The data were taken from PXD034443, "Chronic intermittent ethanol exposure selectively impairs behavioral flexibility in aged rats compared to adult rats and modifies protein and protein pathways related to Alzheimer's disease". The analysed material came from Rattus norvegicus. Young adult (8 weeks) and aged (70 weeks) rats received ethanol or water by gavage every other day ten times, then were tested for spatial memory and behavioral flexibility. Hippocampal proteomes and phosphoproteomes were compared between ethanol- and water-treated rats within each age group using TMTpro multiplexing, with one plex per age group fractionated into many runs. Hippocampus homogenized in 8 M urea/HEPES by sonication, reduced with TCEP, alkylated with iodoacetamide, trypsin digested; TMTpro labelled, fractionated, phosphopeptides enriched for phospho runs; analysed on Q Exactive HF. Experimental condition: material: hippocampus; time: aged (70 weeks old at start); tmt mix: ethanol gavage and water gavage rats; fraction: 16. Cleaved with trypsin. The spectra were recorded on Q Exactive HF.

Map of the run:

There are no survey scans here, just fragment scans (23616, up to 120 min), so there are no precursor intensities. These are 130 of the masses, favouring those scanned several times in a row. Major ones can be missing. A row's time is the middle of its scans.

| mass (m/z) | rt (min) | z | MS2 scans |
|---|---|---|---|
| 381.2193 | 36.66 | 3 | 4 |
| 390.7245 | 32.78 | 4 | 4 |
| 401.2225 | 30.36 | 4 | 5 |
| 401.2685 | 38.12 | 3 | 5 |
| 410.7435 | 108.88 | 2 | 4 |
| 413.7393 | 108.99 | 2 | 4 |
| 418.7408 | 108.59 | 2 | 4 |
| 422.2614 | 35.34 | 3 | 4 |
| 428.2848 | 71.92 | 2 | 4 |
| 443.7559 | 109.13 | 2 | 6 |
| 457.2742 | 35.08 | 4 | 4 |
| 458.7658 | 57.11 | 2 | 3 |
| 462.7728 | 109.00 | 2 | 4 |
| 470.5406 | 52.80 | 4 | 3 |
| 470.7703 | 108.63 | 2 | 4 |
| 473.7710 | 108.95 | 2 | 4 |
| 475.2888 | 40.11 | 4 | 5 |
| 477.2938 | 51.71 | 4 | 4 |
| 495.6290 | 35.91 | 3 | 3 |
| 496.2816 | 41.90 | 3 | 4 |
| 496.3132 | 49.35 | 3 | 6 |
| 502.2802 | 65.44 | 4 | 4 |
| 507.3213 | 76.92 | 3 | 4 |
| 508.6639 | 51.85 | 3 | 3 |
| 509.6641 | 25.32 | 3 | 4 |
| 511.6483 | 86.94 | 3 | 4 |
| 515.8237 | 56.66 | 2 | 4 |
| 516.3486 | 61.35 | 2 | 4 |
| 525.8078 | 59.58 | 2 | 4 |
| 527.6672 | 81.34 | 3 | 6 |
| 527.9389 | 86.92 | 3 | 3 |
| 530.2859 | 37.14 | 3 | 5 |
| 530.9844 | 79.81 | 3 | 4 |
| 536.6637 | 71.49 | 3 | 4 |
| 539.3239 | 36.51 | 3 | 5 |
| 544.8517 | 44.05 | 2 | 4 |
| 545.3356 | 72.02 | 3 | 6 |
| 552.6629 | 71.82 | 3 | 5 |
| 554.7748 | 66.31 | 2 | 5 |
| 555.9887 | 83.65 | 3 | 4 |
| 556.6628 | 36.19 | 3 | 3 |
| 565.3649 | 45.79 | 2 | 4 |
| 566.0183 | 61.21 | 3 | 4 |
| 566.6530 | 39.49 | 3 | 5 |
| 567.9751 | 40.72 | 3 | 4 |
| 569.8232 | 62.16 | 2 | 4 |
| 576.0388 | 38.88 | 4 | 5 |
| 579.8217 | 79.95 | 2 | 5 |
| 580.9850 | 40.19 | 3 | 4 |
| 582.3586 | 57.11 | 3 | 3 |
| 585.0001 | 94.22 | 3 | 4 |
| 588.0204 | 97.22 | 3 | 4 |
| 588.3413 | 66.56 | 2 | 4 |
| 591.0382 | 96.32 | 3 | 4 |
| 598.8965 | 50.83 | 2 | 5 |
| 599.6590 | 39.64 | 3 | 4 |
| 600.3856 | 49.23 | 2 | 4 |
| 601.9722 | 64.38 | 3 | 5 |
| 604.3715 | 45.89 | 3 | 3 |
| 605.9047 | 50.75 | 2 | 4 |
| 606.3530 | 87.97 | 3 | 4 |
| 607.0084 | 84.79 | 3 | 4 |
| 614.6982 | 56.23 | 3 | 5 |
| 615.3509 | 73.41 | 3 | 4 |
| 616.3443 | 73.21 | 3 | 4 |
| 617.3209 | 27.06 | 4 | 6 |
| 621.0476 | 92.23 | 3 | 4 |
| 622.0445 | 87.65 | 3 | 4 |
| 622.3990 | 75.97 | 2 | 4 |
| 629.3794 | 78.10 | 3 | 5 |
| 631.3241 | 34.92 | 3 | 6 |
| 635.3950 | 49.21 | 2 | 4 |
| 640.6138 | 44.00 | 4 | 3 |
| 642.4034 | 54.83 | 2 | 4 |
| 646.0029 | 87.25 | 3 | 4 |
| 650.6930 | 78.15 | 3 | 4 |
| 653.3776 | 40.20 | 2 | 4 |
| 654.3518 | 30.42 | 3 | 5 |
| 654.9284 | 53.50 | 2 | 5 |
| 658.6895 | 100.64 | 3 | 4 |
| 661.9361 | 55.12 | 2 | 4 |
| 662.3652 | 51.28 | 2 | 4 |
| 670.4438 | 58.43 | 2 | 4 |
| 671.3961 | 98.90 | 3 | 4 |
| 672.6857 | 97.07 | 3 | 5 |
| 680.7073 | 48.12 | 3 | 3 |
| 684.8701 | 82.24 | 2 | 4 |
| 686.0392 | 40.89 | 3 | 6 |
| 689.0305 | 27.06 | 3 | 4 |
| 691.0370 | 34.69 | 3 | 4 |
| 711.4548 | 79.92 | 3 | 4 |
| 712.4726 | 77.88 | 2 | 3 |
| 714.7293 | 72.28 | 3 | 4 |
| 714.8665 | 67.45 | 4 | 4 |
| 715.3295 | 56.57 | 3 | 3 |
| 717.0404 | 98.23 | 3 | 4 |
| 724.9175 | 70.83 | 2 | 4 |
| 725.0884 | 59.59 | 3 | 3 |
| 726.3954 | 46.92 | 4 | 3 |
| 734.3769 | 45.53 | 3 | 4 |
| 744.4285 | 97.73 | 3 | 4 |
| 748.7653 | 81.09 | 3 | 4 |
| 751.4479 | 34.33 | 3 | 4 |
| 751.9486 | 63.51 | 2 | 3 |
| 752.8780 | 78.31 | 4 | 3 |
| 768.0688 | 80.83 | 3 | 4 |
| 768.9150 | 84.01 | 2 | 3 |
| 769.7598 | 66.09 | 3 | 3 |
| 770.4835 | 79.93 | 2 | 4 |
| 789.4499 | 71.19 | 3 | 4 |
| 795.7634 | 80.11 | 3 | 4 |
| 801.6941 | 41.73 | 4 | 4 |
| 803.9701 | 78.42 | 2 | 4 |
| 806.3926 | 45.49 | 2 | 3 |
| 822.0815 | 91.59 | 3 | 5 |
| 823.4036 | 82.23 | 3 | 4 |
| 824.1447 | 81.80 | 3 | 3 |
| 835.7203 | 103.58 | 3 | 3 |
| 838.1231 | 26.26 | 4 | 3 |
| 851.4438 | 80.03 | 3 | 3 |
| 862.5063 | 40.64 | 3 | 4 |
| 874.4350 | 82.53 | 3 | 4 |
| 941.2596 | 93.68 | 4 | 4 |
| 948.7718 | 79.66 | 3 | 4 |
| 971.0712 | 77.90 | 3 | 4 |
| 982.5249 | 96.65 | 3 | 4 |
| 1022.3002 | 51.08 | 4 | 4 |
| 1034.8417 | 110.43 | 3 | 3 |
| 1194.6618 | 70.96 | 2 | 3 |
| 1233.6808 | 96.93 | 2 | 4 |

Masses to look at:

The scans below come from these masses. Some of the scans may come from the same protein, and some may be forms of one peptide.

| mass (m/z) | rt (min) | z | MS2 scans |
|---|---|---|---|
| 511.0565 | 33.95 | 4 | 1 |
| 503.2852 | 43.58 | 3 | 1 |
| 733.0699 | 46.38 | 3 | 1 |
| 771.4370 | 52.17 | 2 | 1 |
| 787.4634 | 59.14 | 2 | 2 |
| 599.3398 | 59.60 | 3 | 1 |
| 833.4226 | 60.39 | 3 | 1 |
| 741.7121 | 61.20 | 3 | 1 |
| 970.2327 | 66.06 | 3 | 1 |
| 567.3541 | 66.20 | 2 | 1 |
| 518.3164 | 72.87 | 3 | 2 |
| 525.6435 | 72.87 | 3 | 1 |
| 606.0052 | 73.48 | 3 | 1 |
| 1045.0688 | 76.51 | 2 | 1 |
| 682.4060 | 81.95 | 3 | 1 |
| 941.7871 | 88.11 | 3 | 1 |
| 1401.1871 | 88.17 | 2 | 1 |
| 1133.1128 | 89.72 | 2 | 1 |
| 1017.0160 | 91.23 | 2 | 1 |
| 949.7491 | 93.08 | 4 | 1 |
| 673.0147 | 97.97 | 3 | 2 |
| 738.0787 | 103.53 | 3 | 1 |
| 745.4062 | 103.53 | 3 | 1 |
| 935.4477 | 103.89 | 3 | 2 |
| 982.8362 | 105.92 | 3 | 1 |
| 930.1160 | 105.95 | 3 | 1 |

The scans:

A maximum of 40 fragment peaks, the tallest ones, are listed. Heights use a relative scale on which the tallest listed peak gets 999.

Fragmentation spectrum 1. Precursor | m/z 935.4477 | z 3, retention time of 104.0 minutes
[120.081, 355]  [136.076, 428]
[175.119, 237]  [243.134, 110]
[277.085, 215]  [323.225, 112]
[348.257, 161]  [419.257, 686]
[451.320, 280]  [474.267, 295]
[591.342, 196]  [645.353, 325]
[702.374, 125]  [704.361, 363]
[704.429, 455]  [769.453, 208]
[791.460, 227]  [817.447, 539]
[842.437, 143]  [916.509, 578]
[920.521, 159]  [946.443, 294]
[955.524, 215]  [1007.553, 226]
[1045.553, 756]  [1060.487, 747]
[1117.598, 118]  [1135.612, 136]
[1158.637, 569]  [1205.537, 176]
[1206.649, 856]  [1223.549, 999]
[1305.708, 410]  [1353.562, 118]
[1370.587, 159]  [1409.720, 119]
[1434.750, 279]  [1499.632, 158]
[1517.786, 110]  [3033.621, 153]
Putative peptide: (+304.21)-NPEGDENYM(+15.99)EFLEVLTEGLER
Est. probability: 0.99
From: RCG27287, isoform CRA_a (Slc12a6, A6HP46)
Ion assignments:
  1223.549 b8
  1045.553 y9
  1060.487 b7
  419.257 b1
  916.509 y8
  1158.637 y10
  817.447 y7
  136.076 immonium Y
  1305.708 y11
  704.361 y6
  120.081 immonium F
  645.353 b3
  474.267 y4
  946.443 b6
  1434.750 y12
  175.119 y1
  277.085 internal-M(+15.99)E
  1205.537 b8-H2O
  1370.587 b9
  1499.632 b10
  702.374 b4
  1353.562 b9-NH3
  243.134 internal-LE
  1517.786 y13-CH4SO

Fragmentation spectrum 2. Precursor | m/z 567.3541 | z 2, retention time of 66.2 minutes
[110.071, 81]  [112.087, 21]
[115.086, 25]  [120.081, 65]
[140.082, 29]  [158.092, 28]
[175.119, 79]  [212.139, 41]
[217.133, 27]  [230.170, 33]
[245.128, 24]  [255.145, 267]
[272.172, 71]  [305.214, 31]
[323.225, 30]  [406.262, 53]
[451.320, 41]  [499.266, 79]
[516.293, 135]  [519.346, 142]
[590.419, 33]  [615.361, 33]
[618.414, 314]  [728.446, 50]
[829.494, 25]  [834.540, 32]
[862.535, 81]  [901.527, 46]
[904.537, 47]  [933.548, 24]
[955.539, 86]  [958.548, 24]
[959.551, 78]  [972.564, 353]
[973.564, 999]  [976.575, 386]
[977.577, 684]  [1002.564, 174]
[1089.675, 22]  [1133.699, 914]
Putative peptide: (+304.21)-TLVPFPR
Est. probability: 0.99
From: Decreased expression in renal and prostate cancer protein (Derpc, B2RYL1)
Ion assignments:
  1133.699 precursor
  618.414 b3
  255.145 y2-NH3
  519.346 b2
  516.293 y4
  862.535 b5
  499.266 y4-NH3
  175.119 y1
  272.172 y2
  120.081 immonium F
  406.262 b1
  728.446 y6
  615.361 y5
  590.419 a3
  834.540 a5
  305.214 whole tag
  158.092 y1-NH3
  112.087 immonium R-NH3

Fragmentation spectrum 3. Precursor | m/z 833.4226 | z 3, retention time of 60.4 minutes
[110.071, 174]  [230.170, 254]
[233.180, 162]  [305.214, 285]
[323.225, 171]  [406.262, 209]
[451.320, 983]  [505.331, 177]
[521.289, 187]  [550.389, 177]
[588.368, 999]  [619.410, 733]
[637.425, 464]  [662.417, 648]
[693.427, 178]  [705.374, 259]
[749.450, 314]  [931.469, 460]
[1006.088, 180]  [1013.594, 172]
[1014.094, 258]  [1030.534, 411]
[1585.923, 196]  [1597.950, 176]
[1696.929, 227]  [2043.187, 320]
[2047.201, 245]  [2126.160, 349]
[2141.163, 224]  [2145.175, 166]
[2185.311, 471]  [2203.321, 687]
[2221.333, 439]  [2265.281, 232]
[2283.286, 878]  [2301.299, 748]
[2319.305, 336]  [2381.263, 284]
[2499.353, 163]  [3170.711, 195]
Putative peptide: (+304.21)-SEPSPEVPDSPSSFSPNK(+304.21) with an M+2 precursor
Est. probability: 0.90
From: NHS-like 1 (Nhsl1, A0A8I6ASC1)
Ion assignments:
  451.320 y1
  662.417 y3
  931.469 b6
  1030.534 b7
  749.450 y4
  305.214 whole tag
  705.374 b4
  521.289 b2

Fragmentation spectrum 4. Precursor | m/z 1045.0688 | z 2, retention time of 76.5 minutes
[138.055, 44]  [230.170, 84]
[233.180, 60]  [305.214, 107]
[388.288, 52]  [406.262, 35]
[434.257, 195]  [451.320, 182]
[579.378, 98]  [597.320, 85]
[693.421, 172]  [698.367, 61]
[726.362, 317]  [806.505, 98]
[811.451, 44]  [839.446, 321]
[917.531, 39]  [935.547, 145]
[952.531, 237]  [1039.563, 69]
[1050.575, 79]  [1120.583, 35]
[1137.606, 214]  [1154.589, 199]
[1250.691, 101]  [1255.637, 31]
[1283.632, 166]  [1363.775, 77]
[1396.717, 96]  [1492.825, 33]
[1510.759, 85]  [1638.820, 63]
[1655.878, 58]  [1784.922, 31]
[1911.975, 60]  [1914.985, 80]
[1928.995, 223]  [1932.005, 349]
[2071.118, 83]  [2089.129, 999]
Putative peptide: (+304.21)-EYELLSDELNQK(+304.21)
Est. probability: 0.99
From: Kinesin-1 heavy chain (Kif5b, Q2PQA9)
Ion assignments:
  2089.129 precursor
  839.446 b4
  726.362 b3
  952.531 b5
  1137.606 y7
  1154.589 b7
  434.257 b1
  451.320 y1
  693.421 y3
  1283.632 b8
  935.547 y5
  305.214 whole tag
  1250.691 y8
  579.378 y2
  806.505 y4
  1396.717 b9
  1510.759 b10
  597.320 b2
  1050.575 y6
  1363.775 y9
  1039.563 b6
  1638.820 b11
  698.367 a3
  1655.878 y11
  811.451 a4
  917.531 y5-H2O
  406.262 a1
  1120.583 y7-NH3
  1492.825 y10
  1255.637 a8

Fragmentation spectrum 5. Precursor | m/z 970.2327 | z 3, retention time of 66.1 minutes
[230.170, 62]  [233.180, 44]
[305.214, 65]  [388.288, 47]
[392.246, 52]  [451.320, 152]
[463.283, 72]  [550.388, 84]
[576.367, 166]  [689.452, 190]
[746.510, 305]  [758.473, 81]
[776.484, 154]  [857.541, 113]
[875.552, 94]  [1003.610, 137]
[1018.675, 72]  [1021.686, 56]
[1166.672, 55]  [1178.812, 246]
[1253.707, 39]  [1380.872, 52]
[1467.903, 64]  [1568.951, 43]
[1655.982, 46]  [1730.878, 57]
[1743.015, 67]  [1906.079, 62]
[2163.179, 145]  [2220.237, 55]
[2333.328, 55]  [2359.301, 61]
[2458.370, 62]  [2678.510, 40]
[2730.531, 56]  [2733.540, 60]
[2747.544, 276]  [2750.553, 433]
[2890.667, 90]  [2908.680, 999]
Putative peptide: (+304.21)-SALLSVQYSSTSSDK(+304.21)PVVK(+304.21)
Est. probability: 0.99
From: Hepatic and glial cell adhesion molecule (Hepacam, A0A8I6B3X3)
Ion assignments:
  2908.680 precursor
  746.510 y4
  1178.812 y5
  689.452 b4
  576.367 b3
  776.484 b5
  451.320 y1
  2163.179 b15
  1003.610 b7
  857.541 b6-H2O
  875.552 b6
  550.388 y2
  758.473 b5-H2O
  463.283 b2
  1743.015 y11
  305.214 whole tag
  1467.903 y8
  1906.079 y12
  2458.370 b18
  2359.301 b17
  1730.878 b14
  2220.237 y15
  2333.328 y16
  1166.672 b8
  392.246 b1
  1380.872 y7
  1655.982 y10
  1568.951 y9
  1253.707 b9

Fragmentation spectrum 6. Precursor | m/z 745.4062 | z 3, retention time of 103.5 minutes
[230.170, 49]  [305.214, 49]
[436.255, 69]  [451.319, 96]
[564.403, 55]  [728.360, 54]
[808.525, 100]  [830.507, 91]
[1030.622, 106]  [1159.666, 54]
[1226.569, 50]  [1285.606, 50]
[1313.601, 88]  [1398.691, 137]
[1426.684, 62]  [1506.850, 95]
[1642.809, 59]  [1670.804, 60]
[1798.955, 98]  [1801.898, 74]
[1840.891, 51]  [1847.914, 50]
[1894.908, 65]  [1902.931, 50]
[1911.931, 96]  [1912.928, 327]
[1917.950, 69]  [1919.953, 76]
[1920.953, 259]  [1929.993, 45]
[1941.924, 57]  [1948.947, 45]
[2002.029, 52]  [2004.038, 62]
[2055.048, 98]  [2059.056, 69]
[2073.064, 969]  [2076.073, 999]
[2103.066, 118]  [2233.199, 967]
Putative peptide: (+304.21)-MYESFIESLPFLK(+304.21), carrying a sodium ion in place of a proton (+21.982 Da) at an undetermined site
Est. probability: 0.40
From: cAMP-dependent protein kinase type II-beta regulatory subunit (Prkar2b, P12369), if the peptide is right
Ion assignments:
  1398.691 a9
  808.525 y4
  1798.955 y12
  451.319 y1
  1506.850 y10
  1313.601 b8
  436.255 b1
  1426.684 b9
  1670.804 b11
  1642.809 a11
  564.403 y2
  728.360 b3
  1159.666 y7
  1285.606 a8
  1226.569 b7
  305.214 whole tag

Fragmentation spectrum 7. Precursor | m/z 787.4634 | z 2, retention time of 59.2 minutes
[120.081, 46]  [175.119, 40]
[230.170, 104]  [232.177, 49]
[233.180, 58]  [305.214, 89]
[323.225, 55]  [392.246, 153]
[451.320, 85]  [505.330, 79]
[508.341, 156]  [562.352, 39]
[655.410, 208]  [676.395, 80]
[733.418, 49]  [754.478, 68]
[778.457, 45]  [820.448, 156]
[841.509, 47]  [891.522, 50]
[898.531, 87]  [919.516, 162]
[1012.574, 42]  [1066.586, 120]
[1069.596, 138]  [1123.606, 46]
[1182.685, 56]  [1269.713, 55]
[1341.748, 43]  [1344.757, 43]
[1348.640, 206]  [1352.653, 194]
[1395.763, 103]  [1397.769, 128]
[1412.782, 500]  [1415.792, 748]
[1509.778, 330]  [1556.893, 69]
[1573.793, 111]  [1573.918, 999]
Putative peptide: (+304.21)-SIGNGSVFGK(+304.21)
Est. probability: 0.99
From: Malate dehydrogenase, cytoplasmic (Mdh1, O88989)
Ion assignments:
  1573.918 precursor
  655.410 y3
  919.516 b7
  508.341 y2
  820.448 b6
  392.246 b1
  1069.596 y8
  1066.586 b8
  305.214 whole tag
  898.531 y6
  451.320 y1
  676.395 b4
  505.330 b2
  754.478 y4
  1182.685 y9
  891.522 a7
  733.418 b5
  841.509 y5
  120.081 immonium F
  1123.606 b9
  778.457 precursor-H2O^2
  1012.574 y7
  562.352 b3

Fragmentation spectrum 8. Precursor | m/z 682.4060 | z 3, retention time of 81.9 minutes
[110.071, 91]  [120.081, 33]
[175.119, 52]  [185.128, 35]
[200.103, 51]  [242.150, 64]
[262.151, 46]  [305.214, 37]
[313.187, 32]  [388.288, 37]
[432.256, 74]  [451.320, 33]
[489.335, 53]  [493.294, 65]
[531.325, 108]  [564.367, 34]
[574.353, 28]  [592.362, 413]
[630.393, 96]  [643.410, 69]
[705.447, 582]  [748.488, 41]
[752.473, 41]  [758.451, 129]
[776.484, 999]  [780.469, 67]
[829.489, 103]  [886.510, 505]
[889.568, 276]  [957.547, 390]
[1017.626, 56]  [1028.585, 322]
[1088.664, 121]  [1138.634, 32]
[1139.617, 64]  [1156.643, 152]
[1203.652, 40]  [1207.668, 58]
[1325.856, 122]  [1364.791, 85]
Putative peptide: (+304.21)-STVLALQAAGAQVVAVSR
Est. probability: 0.99
From: L-xylulose reductase (Dcxr, Q920P0)
Ion assignments:
  776.484 b5
  705.447 b4
  886.510 y9
  592.362 b3
  957.547 y10
  1028.585 y11
  889.568 b6
  1156.643 y12
  758.451 y7
  1088.664 b8
  531.325 y5
  829.489 y8
  630.393 y6
  432.256 y4
  493.294 b2
  242.150 internal-LQ
  1139.617 y12-NH3
  1017.626 b7
  175.119 y1
  200.103 internal-QA
  262.151 y2
  748.488 a5
  305.214 whole tag
  185.128 internal-LA
  564.367 a3
  313.187 internal-ALQ
  1138.634 y12-H2O
  574.353 b3-H2O

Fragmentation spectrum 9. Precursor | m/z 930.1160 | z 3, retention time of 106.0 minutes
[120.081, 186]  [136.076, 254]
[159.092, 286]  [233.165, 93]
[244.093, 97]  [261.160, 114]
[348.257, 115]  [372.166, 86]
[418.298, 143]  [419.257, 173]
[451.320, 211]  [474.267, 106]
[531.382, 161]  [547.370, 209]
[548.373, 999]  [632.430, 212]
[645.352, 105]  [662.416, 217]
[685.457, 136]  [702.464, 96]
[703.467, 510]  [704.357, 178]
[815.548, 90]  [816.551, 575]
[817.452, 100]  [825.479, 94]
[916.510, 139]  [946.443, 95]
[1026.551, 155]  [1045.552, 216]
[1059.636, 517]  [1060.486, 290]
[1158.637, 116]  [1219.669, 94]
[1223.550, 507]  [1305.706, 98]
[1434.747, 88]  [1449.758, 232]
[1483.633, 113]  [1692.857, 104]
Relative to scan 1, the neutral mass is about 16.00 Da lighter. The peaks in common include that scan's b8, y4, y6, y8, y9, y10, y11 and y12. Moved by the same mass: that scan's b10 to 1483.633.
Putative peptide: (+304.21)-NPEGDENYMEFLEVLTEGLER
Est. probability: 0.99
From: RCG27287, isoform CRA_a (Slc12a6, A6HP46)
Ion assignments:
  1223.550 b8
  1060.486 b7
  136.076 immonium Y
  1045.552 y9
  120.081 immonium F
  704.357 y6
  419.257 b1
  916.510 y8
  1158.637 y10
  1483.633 b10
  474.267 y4
  645.352 b3
  1305.706 y11
  946.443 b6
  1434.747 y12
Likely also present: (+304.21)-LLTALNEC(+57.02)TEWGQIFILDC(+57.02)LSNYNPK(+304.21) [z=4] - y1 451.320, b2 531.382, y2 548.373, b3 632.430, y3 662.416, b4 703.467, b5 816.551, y4 825.479, y6 1026.551, b7 1059.636, b8 1219.669, b10 1449.758, b12 1692.857

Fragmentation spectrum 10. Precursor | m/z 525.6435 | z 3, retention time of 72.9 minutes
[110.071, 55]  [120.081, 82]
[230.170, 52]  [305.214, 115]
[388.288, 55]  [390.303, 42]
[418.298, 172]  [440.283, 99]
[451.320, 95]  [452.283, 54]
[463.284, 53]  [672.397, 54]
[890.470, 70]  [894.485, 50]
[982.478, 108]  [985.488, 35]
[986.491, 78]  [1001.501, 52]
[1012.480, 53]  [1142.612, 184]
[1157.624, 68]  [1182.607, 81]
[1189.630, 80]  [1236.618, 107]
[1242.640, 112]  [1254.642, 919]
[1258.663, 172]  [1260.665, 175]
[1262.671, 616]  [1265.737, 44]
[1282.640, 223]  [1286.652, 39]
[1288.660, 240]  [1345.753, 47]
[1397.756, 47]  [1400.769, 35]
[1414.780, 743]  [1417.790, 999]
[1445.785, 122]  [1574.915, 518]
Putative peptide: no peptide assigned

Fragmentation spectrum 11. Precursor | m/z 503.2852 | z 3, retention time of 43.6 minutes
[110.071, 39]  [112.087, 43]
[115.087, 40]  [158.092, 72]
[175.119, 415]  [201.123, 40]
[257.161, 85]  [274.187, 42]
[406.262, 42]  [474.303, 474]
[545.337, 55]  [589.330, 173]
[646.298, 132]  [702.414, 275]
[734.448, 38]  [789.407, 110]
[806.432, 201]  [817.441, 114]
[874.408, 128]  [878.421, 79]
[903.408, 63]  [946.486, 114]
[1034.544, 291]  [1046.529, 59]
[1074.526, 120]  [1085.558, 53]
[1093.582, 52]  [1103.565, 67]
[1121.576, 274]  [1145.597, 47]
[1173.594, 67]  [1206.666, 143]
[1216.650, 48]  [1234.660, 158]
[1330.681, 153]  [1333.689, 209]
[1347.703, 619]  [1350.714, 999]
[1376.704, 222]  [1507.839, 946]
Putative peptide: (+304.21)-TREDLDSLVR
Est. probability: 0.99
From: L-xylulose reductase (Dcxr, Q920P0)
Ion assignments:
  1507.839 precursor
  474.303 y4
  175.119 y1
  1034.544 b6
  702.414 y6
  1121.576 b7
  806.432 b4
  589.330 y5
  1234.660 b8
  1206.666 a8
  817.441 y7
  946.486 y8
  789.407 b4-NH3
  257.161 y2-NH3
  158.092 y1-NH3
  1103.565 b7-H2O
  545.337 b2-NH3
  1085.558 y9-NH3
  1093.582 a7
  1216.650 b8-H2O
  112.087 immonium R-NH3
  406.262 b1
  274.187 y2
  201.123 internal-SL

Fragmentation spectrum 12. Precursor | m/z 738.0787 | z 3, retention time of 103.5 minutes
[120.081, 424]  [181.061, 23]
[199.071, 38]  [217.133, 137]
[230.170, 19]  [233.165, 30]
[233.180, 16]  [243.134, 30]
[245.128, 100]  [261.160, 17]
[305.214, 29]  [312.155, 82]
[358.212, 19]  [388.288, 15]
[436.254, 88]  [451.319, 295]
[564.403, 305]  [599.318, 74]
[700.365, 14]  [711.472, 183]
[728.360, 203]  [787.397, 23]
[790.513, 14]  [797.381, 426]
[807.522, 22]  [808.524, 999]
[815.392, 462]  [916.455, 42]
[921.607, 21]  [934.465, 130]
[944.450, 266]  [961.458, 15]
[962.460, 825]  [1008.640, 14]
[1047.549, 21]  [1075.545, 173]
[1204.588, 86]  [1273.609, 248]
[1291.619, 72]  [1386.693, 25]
Putative peptide: (+304.21)-MYESFIESLPFLK(+304.21)
Est. probability: 0.99
From: cAMP-dependent protein kinase type II-beta regulatory subunit (Prkar2b, P12369)
Ion assignments:
  808.524 y4
  962.460 b5
  815.392 b4
  797.381 b4-H2O
  120.081 immonium F
  564.403 y2
  451.319 y1
  944.450 b5-H2O
  1273.609 b8-H2O
  728.360 b3
  711.472 y3
  1075.545 b6
  217.133 internal-PF-CO
  934.465 a5
  245.128 internal-PF
  436.254 b1
  1204.588 b7
  599.318 b2
  1291.619 b8
  233.165 internal-FI-CO
  243.134 internal-IE
  305.214 whole tag
  1386.693 b9-H2O
  787.397 a4
  1047.549 a6
  921.607 y5
  358.212 internal-LPF
  261.160 internal-FI
  790.513 y4-H2O
  1008.640 y6
  700.365 a3

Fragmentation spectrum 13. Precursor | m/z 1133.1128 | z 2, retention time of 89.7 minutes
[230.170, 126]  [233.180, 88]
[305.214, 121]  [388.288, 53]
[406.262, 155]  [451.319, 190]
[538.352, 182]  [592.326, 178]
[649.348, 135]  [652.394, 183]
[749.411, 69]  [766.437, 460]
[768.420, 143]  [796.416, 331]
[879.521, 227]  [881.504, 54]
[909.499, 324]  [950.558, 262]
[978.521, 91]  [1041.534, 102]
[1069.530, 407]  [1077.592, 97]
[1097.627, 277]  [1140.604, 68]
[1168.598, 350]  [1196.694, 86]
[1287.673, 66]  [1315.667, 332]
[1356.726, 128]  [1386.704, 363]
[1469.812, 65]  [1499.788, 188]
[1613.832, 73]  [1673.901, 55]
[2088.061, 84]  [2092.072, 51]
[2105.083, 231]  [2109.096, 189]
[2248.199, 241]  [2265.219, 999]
Putative peptide: (+304.21)-TGEGFLC(+57.02)VFAINNSK(+304.21)
Est. probability: 0.99
From: GTPase NRas (Nras, Q04970)
Ion assignments:
  2265.219 precursor
  766.437 y4
  1069.530 b7
  1386.704 b10
  1168.598 b8
  1315.667 b9
  796.416 b5
  909.499 b6
  1097.627 y7
  950.558 y6
  879.521 y5
  451.319 y1
  1499.788 b11
  652.394 y3
  538.352 y2
  592.326 b3
  406.262 b1
  768.420 a5
  649.348 b4
  1356.726 y9
  305.214 whole tag
  1041.534 a7
  1196.694 y8
  1613.832 b12
  749.411 y4-NH3
  1140.604 a8
  1287.673 a9
  1469.812 y10
  1673.901 y12
  881.504 a6

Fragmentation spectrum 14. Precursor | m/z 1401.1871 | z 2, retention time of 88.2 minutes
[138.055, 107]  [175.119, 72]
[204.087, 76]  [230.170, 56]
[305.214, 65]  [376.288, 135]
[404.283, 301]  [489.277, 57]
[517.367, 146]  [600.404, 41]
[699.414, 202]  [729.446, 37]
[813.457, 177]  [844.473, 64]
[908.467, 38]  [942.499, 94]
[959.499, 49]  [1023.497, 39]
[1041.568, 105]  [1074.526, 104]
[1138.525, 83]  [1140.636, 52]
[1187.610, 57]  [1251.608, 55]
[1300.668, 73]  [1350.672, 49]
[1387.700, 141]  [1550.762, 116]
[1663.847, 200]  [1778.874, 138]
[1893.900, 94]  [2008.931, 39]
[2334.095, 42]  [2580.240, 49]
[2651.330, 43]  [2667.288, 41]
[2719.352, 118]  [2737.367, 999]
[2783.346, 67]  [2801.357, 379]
Putative peptide: (+304.21)-VLM(+15.99)EDDDLYSC(+57.02)VVENPISQVR
Est. probability: 0.99
From: Hepatic and glial cell adhesion molecule (Hepacam, A0A8I6B3X3)
Ion assignments:
  2801.357 precursor
  404.283 b1
  699.414 y6
  1663.847 y14
  813.457 y7
  517.367 b2
  1387.700 y12
  1778.874 y15
  376.288 a1
  1550.762 y13
  1041.568 y9
  1074.526 b7-CH4SO
  942.499 y8
  1893.900 y16
  1138.525 b7
  1300.668 y11
  175.119 y1
  305.214 whole tag
  844.473 b5-CH4SO
  489.277 y4
  1187.610 b8-CH4SO
  1251.608 b8
  1140.636 y10
  959.499 b6-CH4SO
  1350.672 b9-CH4SO
  2334.095 y20-CH4SO
  600.404 b3-CH4SO
  2008.931 y17
  1023.497 b6
  908.467 b5
  729.446 b4-CH4SO

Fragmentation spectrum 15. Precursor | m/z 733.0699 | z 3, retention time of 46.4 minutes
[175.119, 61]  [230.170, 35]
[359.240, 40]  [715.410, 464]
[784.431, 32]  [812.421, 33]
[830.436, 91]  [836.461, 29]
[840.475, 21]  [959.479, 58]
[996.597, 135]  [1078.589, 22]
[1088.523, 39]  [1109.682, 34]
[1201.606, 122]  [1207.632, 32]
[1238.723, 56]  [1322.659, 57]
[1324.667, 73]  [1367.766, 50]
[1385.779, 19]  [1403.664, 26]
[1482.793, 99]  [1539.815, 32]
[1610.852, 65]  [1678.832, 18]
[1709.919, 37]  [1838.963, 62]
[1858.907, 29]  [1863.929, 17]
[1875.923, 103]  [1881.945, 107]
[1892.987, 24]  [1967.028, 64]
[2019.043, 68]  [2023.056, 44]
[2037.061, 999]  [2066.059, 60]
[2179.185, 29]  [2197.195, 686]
Putative peptide: (+304.21)-GK(+304.21)SDIEEN(+0.98)GAVEIAR
Est. probability: 0.99
From: cAMP-dependent protein kinase type II-beta regulatory subunit (Prkar2b, P12369)
Ion assignments:
  2197.195 precursor
  715.410 y7
  996.597 b4
  1201.606 y11
  1482.793 b8
  830.436 y8
  1610.852 b10
  1838.963 b12
  175.119 y1
  959.479 y9
  1238.723 b6
  1367.766 b7
  359.240 y3
  1088.523 y10
  1709.919 b11
  1109.682 b5
  812.421 y8-H2O
  1539.815 b9
  1403.664 y13

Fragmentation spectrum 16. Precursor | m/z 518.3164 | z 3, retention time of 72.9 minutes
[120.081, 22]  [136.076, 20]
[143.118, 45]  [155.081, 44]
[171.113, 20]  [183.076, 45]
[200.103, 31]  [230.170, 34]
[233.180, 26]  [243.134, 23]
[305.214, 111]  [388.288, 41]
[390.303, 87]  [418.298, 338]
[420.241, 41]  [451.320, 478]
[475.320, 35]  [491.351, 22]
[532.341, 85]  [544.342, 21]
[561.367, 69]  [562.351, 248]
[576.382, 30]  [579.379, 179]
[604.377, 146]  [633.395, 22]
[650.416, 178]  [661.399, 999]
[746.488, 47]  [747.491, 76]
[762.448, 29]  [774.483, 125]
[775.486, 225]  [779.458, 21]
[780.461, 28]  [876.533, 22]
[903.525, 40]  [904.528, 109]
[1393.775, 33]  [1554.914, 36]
Putative peptide: (+304.21)-LWGLEAQK(+304.21)
Est. probability: 0.99
From: SUMO-activating enzyme subunit 1 (Sae1, Q6AXQ0)
Ion assignments:
  661.399 b3
  451.320 y1
  418.298 b1
  562.351 y2-NH3
  579.379 y2
  650.416 y3
  604.377 b2
  774.483 b4
  305.214 whole tag
  390.303 a1
  561.367 y2-H2O
  746.488 a4
  143.118 internal-GL-CO
  903.525 b5
  200.103 internal-AQ
  576.382 a2
  243.134 internal-LE
  779.458 y4
  171.113 internal-GL

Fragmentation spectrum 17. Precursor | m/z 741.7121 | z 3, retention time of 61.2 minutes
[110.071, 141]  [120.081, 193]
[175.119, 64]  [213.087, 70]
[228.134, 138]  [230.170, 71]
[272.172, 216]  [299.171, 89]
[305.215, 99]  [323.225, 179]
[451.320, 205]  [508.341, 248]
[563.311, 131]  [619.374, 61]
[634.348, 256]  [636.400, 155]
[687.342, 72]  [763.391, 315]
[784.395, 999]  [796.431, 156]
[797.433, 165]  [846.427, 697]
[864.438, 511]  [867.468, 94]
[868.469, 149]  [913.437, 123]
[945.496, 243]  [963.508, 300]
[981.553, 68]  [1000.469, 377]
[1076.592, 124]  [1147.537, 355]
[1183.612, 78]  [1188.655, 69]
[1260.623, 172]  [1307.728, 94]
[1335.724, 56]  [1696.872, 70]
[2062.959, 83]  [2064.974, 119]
Putative peptide: (+304.21)-NSGAETVLFSEPSAQEPR
Est. probability: 0.99
From: NHS-like 1 (Nhsl1, A0A8I6ASC1)
Ion assignments:
  784.395 y7
  846.427 b6-H2O
  864.438 b6
  1000.469 y9
  1147.537 y10
  763.391 b5
  963.508 b7
  634.348 b4
  945.496 b7-H2O
  272.172 y2
  120.081 immonium F
  1260.623 y11
  563.311 b3
  1076.592 b8
  913.437 y8
  305.215 whole tag
  687.342 y6
  175.119 y1

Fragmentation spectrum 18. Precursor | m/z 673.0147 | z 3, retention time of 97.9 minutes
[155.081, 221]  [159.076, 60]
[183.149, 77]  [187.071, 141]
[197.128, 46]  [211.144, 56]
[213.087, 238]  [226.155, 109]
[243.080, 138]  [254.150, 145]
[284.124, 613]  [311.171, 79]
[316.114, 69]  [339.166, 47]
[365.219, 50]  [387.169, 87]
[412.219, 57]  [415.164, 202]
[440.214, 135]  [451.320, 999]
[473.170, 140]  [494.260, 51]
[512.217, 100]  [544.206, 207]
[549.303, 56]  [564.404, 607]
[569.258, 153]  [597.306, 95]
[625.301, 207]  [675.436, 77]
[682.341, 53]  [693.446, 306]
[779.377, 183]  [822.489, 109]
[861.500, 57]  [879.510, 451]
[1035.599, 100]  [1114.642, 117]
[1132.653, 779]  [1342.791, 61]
Putative peptide: (+42.01)-SMPDAMPLPGVGEELK(+304.21)
Est. probability: 0.99
From: Adenosylhomocysteinase-like 1 (Ahcyl1, A0A8L2UQN5)
Ion assignments:
  451.320 y1
  1132.653 y8
  284.124 internal-PDA
  564.404 y2
  879.510 y5
  693.446 y3
  213.087 internal-PD
  155.081 internal-PG
  625.301 internal-PDAMPL
  544.206 b5
  415.164 internal-MPDA
  569.258 internal-PGVGEE
  254.150 internal-PGV
  187.071 internal-DA
  473.170 b4
  243.080 b2-H2O
  440.214 internal-PGVGE
  1114.642 y8-H2O
  822.489 y4
  1035.599 y7
  512.217 internal-PDAMP
  311.171 internal-PGVG
  675.436 y3-H2O
  183.149 internal-PL-CO
  316.114 internal-GEE
  1342.791 y10
  159.076 internal-DA-CO
  861.500 y5-H2O
  211.144 internal-PL
  365.219 internal-PLPG

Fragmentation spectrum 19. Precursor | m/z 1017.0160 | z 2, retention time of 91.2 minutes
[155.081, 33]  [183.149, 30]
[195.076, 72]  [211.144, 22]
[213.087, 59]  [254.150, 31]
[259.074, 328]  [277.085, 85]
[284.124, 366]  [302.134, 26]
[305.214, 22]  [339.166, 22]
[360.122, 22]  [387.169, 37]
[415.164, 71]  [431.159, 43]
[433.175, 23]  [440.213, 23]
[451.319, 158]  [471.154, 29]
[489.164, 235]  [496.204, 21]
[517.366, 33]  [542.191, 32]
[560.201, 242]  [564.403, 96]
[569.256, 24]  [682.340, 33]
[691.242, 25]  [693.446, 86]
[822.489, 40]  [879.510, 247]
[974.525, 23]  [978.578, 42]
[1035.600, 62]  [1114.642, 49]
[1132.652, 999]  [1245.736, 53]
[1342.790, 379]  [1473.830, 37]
Compared with scan 18, the neutral mass is about 16.00 Da heavier. Recurring here: scan 18's y1, y2, y3, y4, y5, y7, y8 and y10. Moved by the same mass: that scan's b4 to 489.164, b5 to 560.201.
Putative peptide: (+42.01)-SM(+15.99)PDAMPLPGVGEELK(+304.21)
Est. probability: 0.99
From: Adenosylhomocysteinase-like 1 (Ahcyl1, A0A8L2UQN5)
Ion assignments:
  1132.652 y8
  1342.790 y10
  284.124 internal-PDA
  259.074 b2-H2O
  879.510 y5
  560.201 b5
  489.164 b4
  451.319 y1
  564.403 y2
  693.446 y3
  277.085 b2
  415.164 internal-PDAM
  1035.600 y7
  213.087 b2-CH4SO
  1245.736 y9
  1114.642 y8-H2O
  431.159 internal-M(+15.99)PDA
  978.578 y6
  822.489 y4
  1473.830 y11
  155.081 internal-PG
  542.191 b5-H2O
  254.150 internal-PGV
  183.149 internal-PL-CO
  471.154 b4-H2O
  691.242 b6
  569.256 internal-PGVGEE
  440.213 internal-PGVGE
  360.122 internal-M(+15.99)PD
  305.214 whole tag
  211.144 internal-PL
  496.204 b5-CH4SO

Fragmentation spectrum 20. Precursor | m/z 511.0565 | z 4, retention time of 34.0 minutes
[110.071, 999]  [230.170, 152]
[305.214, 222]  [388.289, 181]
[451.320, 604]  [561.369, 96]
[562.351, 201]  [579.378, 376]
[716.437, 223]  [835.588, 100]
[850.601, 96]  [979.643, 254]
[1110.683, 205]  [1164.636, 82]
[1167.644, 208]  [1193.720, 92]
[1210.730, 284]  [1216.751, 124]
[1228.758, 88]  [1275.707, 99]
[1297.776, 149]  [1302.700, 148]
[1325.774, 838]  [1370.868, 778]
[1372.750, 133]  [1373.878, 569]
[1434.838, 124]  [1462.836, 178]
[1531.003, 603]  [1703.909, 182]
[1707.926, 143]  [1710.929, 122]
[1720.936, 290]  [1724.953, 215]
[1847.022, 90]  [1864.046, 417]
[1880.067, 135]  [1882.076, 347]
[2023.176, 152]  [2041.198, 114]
Putative peptide: (+304.21)-LK(+304.21)EMTNHQK(+304.21)
Est. probability: 0.99
From: Kinesin-1 heavy chain (Kif5b, Q2PQA9)
Ion assignments:
  110.071 immonium H
  1325.774 b6
  451.320 y1
  579.378 y2
  979.643 b3
  716.437 y3
  305.214 whole tag
  1110.683 b4
  562.351 y2-NH3
  1462.836 b7
  1297.776 a6
  1434.838 a7
  2041.198 precursor
  850.601 b2
  561.369 y2-H2O
  1193.720 b5-H2O

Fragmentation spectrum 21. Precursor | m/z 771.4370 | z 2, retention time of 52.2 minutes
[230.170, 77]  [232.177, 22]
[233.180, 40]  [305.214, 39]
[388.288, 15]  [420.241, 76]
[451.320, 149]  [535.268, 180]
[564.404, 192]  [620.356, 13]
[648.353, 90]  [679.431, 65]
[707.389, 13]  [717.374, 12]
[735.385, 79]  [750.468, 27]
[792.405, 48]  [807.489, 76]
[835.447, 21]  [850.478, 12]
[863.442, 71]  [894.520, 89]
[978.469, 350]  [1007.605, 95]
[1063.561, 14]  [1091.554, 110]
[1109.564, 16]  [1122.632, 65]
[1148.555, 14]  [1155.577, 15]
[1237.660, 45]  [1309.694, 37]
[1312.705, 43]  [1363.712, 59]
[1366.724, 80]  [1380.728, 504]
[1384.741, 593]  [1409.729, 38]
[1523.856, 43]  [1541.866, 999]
Putative peptide: (+304.21)-DDLSGADIK(+304.21)
Est. probability: 0.99
From: 26S proteasome regulatory subunit 4 (Psmc1, P62193)
Ion assignments:
  1541.866 precursor
  978.469 b7
  564.404 y2
  535.268 b2
  451.320 y1
  1091.554 b8
  1007.605 y7
  648.353 b3
  894.520 y6
  735.385 b4
  807.489 y5
  420.241 b1
  863.442 b6
  679.431 y3
  1122.632 y8
  792.405 b5
  305.214 whole tag
  750.468 y4
  835.447 a6
  1063.561 a8
  620.356 a3
  707.389 a4
  717.374 b4-H2O

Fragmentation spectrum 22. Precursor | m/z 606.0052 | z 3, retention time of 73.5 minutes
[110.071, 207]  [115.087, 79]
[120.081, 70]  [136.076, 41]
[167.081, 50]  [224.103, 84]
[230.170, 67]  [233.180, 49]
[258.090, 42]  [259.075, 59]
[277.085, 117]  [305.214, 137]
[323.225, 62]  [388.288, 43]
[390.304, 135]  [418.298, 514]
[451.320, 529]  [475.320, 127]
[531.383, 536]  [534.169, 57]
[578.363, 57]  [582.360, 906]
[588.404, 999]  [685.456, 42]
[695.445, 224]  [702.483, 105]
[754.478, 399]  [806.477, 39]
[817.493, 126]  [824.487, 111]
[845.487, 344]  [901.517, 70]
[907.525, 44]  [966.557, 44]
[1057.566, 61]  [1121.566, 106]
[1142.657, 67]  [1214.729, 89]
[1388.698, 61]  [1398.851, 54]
Putative peptide: (+304.21)-LLGPC(+57.02)M(+15.99)EIMK(+304.21)
Est. probability: 0.99
From: cAMP-dependent protein kinase type II-beta regulatory subunit (Prkar2b, P12369)
Ion assignments:
  588.404 b3
  582.360 y2
  531.383 b2
  451.320 y1
  418.298 b1
  845.487 b5
  695.445 y3
  305.214 whole tag
  390.304 a1
  817.493 a5
  277.085 internal-M(+15.99)E
  824.487 y4
  1121.566 b7
  1057.566 b7-CH4SO
  259.075 internal-M(+15.99)E-H2O
  534.169 internal-PC(+57.02)M(+15.99)E
  907.525 y5-CH4SO
  258.090 internal-PC(+57.02)
  685.456 b4
  806.477 y4-H2O

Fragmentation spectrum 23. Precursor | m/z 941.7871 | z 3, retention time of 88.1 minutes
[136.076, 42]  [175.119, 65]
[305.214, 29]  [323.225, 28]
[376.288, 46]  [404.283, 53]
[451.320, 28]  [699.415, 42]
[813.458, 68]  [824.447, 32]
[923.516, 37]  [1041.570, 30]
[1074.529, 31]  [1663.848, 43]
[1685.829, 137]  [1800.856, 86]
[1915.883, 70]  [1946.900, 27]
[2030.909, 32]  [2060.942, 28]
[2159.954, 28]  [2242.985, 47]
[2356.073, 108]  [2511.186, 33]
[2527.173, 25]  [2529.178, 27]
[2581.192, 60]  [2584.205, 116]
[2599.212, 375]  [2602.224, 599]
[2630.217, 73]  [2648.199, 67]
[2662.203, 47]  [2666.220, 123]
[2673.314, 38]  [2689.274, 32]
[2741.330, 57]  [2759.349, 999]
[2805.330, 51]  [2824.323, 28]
Putative peptide: unassigned

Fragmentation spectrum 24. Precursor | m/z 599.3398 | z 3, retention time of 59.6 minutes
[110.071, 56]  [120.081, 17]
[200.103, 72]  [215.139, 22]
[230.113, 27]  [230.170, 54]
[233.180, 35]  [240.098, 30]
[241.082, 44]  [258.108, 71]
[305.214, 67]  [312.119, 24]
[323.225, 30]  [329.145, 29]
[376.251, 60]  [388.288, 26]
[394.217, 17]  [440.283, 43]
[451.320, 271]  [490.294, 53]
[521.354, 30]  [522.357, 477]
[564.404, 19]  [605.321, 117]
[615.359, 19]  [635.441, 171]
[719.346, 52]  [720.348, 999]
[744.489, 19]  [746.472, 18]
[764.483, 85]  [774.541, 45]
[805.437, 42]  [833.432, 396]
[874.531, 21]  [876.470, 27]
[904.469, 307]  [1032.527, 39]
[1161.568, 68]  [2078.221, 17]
Putative peptide: (+304.21)-ANDDLAQEIAK(+304.21)
Est. probability: 0.99
From: Protein O-glucosyltransferase 1 (Poglut1, G3V9D0)
Ion assignments:
  720.348 b4
  522.357 y2
  833.432 b5
  904.469 b6
  451.320 y1
  635.441 y3
  605.321 b3
  764.483 y4
  200.103 internal-AQ
  258.108 internal-QE
  1161.568 b8
  305.214 whole tag
  376.251 b1
  490.294 b2
  805.437 a5
  1032.527 b7
  240.098 internal-QE-H2O
  329.145 internal-AQE
  230.113 internal-QE-CO
  876.470 a6
  874.531 y5-H2O
  746.472 y4-H2O

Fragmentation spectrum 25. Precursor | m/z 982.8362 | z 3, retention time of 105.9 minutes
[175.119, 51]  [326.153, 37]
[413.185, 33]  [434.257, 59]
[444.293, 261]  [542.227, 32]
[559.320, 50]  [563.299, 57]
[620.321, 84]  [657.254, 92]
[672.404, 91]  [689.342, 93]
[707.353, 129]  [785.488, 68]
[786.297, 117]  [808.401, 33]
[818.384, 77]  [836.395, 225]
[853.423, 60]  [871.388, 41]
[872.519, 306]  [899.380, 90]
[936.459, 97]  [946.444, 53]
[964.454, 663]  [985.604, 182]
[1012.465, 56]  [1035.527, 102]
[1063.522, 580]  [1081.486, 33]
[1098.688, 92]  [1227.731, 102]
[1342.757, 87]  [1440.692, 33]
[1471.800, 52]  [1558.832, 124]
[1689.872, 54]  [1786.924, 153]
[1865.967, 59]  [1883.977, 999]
Putative peptide: (+304.21)-EEGSEQVPPMSEDELISIIDGVLR
Est. probability: 0.99
From: Multiple coagulation factor deficiency protein 2 homolog (Mcfd2, Q8K5B3)
Ion assignments:
  1883.977 y17
  964.454 b6
  1063.522 b7
  872.519 y8
  444.293 y4
  836.395 b5
  985.604 y9
  1786.924 y16
  707.353 b4
  1558.832 y14
  1035.527 a7
  1227.731 y11
  936.459 a6
  689.342 b4-H2O
  1098.688 y10
  657.254 internal-PPMSED
  672.404 y6
  1342.757 y12
  620.321 b3
  818.384 b5-H2O
  785.488 y7
  434.257 b1
  1865.967 y17-H2O
  563.299 b2
  1689.872 y15
  946.444 b6-H2O
  1471.800 y13
  175.119 y1
  559.320 y5
  326.153 internal-PPM
  808.401 a5
  413.185 internal-PPMS
  542.227 internal-PPMSE

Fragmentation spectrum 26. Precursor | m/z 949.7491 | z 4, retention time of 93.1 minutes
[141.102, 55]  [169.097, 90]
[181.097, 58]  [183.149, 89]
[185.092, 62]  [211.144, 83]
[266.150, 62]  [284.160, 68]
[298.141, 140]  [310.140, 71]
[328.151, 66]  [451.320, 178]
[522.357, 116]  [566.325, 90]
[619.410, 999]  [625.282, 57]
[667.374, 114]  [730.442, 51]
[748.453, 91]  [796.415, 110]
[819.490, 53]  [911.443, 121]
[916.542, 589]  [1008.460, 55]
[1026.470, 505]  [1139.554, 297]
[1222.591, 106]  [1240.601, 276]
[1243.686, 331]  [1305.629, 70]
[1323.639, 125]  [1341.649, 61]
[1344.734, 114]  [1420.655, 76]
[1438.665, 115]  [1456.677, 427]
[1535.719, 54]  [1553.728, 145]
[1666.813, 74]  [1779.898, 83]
Putative peptide: (+304.21)-GGFTEDDLTTDPLLSTSPSVITPTEPAEPAK(+304.21) with an M+1 precursor
Est. probability: 0.99
From: Microtubule-associated protein 9 (Map9, D3ZAG3)
Ion assignments:
  619.410 y3
  916.542 y6
  1026.470 b7
  1456.677 b11
  1243.686 y9
  1139.554 b8
  1240.601 b9
  451.320 y1
  1553.728 b12
  298.141 internal-EPA
  1323.639 b10-H2O
  911.443 b6
  522.357 y2
  1438.665 b11-H2O
  667.374 b4
  1344.734 y10
  796.415 b5
  1222.591 b9-H2O
  748.453 y4
  566.325 b3
  169.097 internal-PA
  183.149 internal-PL-CO
  1779.898 b14
  211.144 internal-PL
  1666.813 b13
  310.140 internal-PTE-H2O
  284.160 internal-PSV
  328.151 internal-PTE
  185.092 internal-SP
  266.150 internal-PSV-H2O
  1341.649 b10
  625.282 internal-PTEPAE
  141.102 internal-PA-CO
  1008.460 b7-H2O
  1535.719 b12-H2O
  819.490 y5
  730.442 y4-H2O

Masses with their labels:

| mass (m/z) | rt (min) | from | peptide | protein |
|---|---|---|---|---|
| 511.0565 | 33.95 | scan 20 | (+304.21)-LK(+304.21)EMTNHQK(+304.21) | Kif5b |
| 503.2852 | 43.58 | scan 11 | (+304.21)-TREDLDSLVR | Dcxr |
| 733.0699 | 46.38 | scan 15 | (+304.21)-GK(+304.21)SDIEEN(+0.98)GAVEIAR | Prkar2b |
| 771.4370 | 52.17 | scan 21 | (+304.21)-DDLSGADIK(+304.21) | Psmc1 |
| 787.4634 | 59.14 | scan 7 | (+304.21)-SIGNGSVFGK(+304.21) | Mdh1 |
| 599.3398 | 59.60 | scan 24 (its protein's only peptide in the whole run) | (+304.21)-ANDDLAQEIAK(+304.21) | Poglut1 (rests on one peptide) |
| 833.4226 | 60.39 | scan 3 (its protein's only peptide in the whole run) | (+304.21)-SEPSPEVPDSPSSFSPNK(+304.21) with an M+2 precursor | Nhsl1 (rests on one peptide) |
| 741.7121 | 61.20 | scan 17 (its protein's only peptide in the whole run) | (+304.21)-NSGAETVLFSEPSAQEPR | Nhsl1 (rests on one peptide) |
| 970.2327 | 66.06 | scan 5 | (+304.21)-SALLSVQYSSTSSDK(+304.21)PVVK(+304.21) | Hepacam |
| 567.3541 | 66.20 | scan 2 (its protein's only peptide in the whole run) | (+304.21)-TLVPFPR | Derpc (rests on one peptide) |
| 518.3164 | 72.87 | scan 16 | (+304.21)-LWGLEAQK(+304.21) | Sae1 |
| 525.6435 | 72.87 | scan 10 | not assigned | - |
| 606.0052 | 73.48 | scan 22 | (+304.21)-LLGPC(+57.02)M(+15.99)EIMK(+304.21) | Prkar2b |
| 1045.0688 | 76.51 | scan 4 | (+304.21)-EYELLSDELNQK(+304.21) | Kif5b |
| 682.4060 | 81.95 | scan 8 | (+304.21)-STVLALQAAGAQVVAVSR | Dcxr |
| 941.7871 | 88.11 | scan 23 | not assigned | - |
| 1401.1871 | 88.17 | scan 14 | (+304.21)-VLM(+15.99)EDDDLYSC(+57.02)VVENPISQVR | Hepacam |
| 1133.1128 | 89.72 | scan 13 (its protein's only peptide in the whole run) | (+304.21)-TGEGFLC(+57.02)VFAINNSK(+304.21) | Nras (rests on one peptide) |
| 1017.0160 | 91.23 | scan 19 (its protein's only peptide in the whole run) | (+42.01)-SM(+15.99)PDAMPLPGVGEELK(+304.21) | Ahcyl1 (rests on one peptide) |
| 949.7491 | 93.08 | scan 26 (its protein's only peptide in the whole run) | (+304.21)-GGFTEDDLTTDPLLSTSPSVITPTEPAEPAK(+304.21) with an M+1 precursor | Map9 (rests on one peptide) |
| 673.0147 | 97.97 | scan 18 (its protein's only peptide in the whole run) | (+42.01)-SMPDAMPLPGVGEELK(+304.21) | Ahcyl1 (rests on one peptide) |
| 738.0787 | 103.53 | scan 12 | (+304.21)-MYESFIESLPFLK(+304.21) | Prkar2b |
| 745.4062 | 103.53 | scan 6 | (+304.21)-MYESFIESLPFLK(+304.21) + a sodium ion in place of a proton (+21.982 Da) (site open) (only a guess) | Prkar2b, if the peptide is right |
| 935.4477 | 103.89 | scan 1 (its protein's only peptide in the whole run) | (+304.21)-NPEGDENYM(+15.99)EFLEVLTEGLER | Slc12a6 (rests on one peptide) |
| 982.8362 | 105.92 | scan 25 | (+304.21)-EEGSEQVPPMSEDELISIIDGVLR | Mcfd2 |
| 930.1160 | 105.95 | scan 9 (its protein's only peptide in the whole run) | (+304.21)-NPEGDENYMEFLEVLTEGLER | Slc12a6 (rests on one peptide) |

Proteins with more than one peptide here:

- Scans 3 and 17: 2 peptides of NHS-like 1 (Nhsl1, A0A8I6ASC1). These scans cover residues 1158-1175 and 1525-1542 of its 1667 residues.
- Scans 4 and 20: 2 peptides of Kinesin-1 heavy chain (Kif5b, Q2PQA9). These scans cover residues 515-526 and 540-548 of its 963 residues.
- Scans 5 and 14: 2 peptides of Hepatic and glial cell adhesion molecule (Hepacam, A0A8I6B3X3). These scans cover residues 50-68 and 207-227 of its 418 residues.
- Scans 8 and 11: 2 peptides of L-xylulose reductase (Dcxr, Q920P0). These scans cover residues 22-49 of its 244 residues.
- Scans 12, 15 and 22: 3 peptides of cAMP-dependent protein kinase type II-beta regulatory subunit (Prkar2b, P12369). These scans cover residues 264-276, 327-341 and 382-391 of its 416 residues. Scan 6 may belong here too.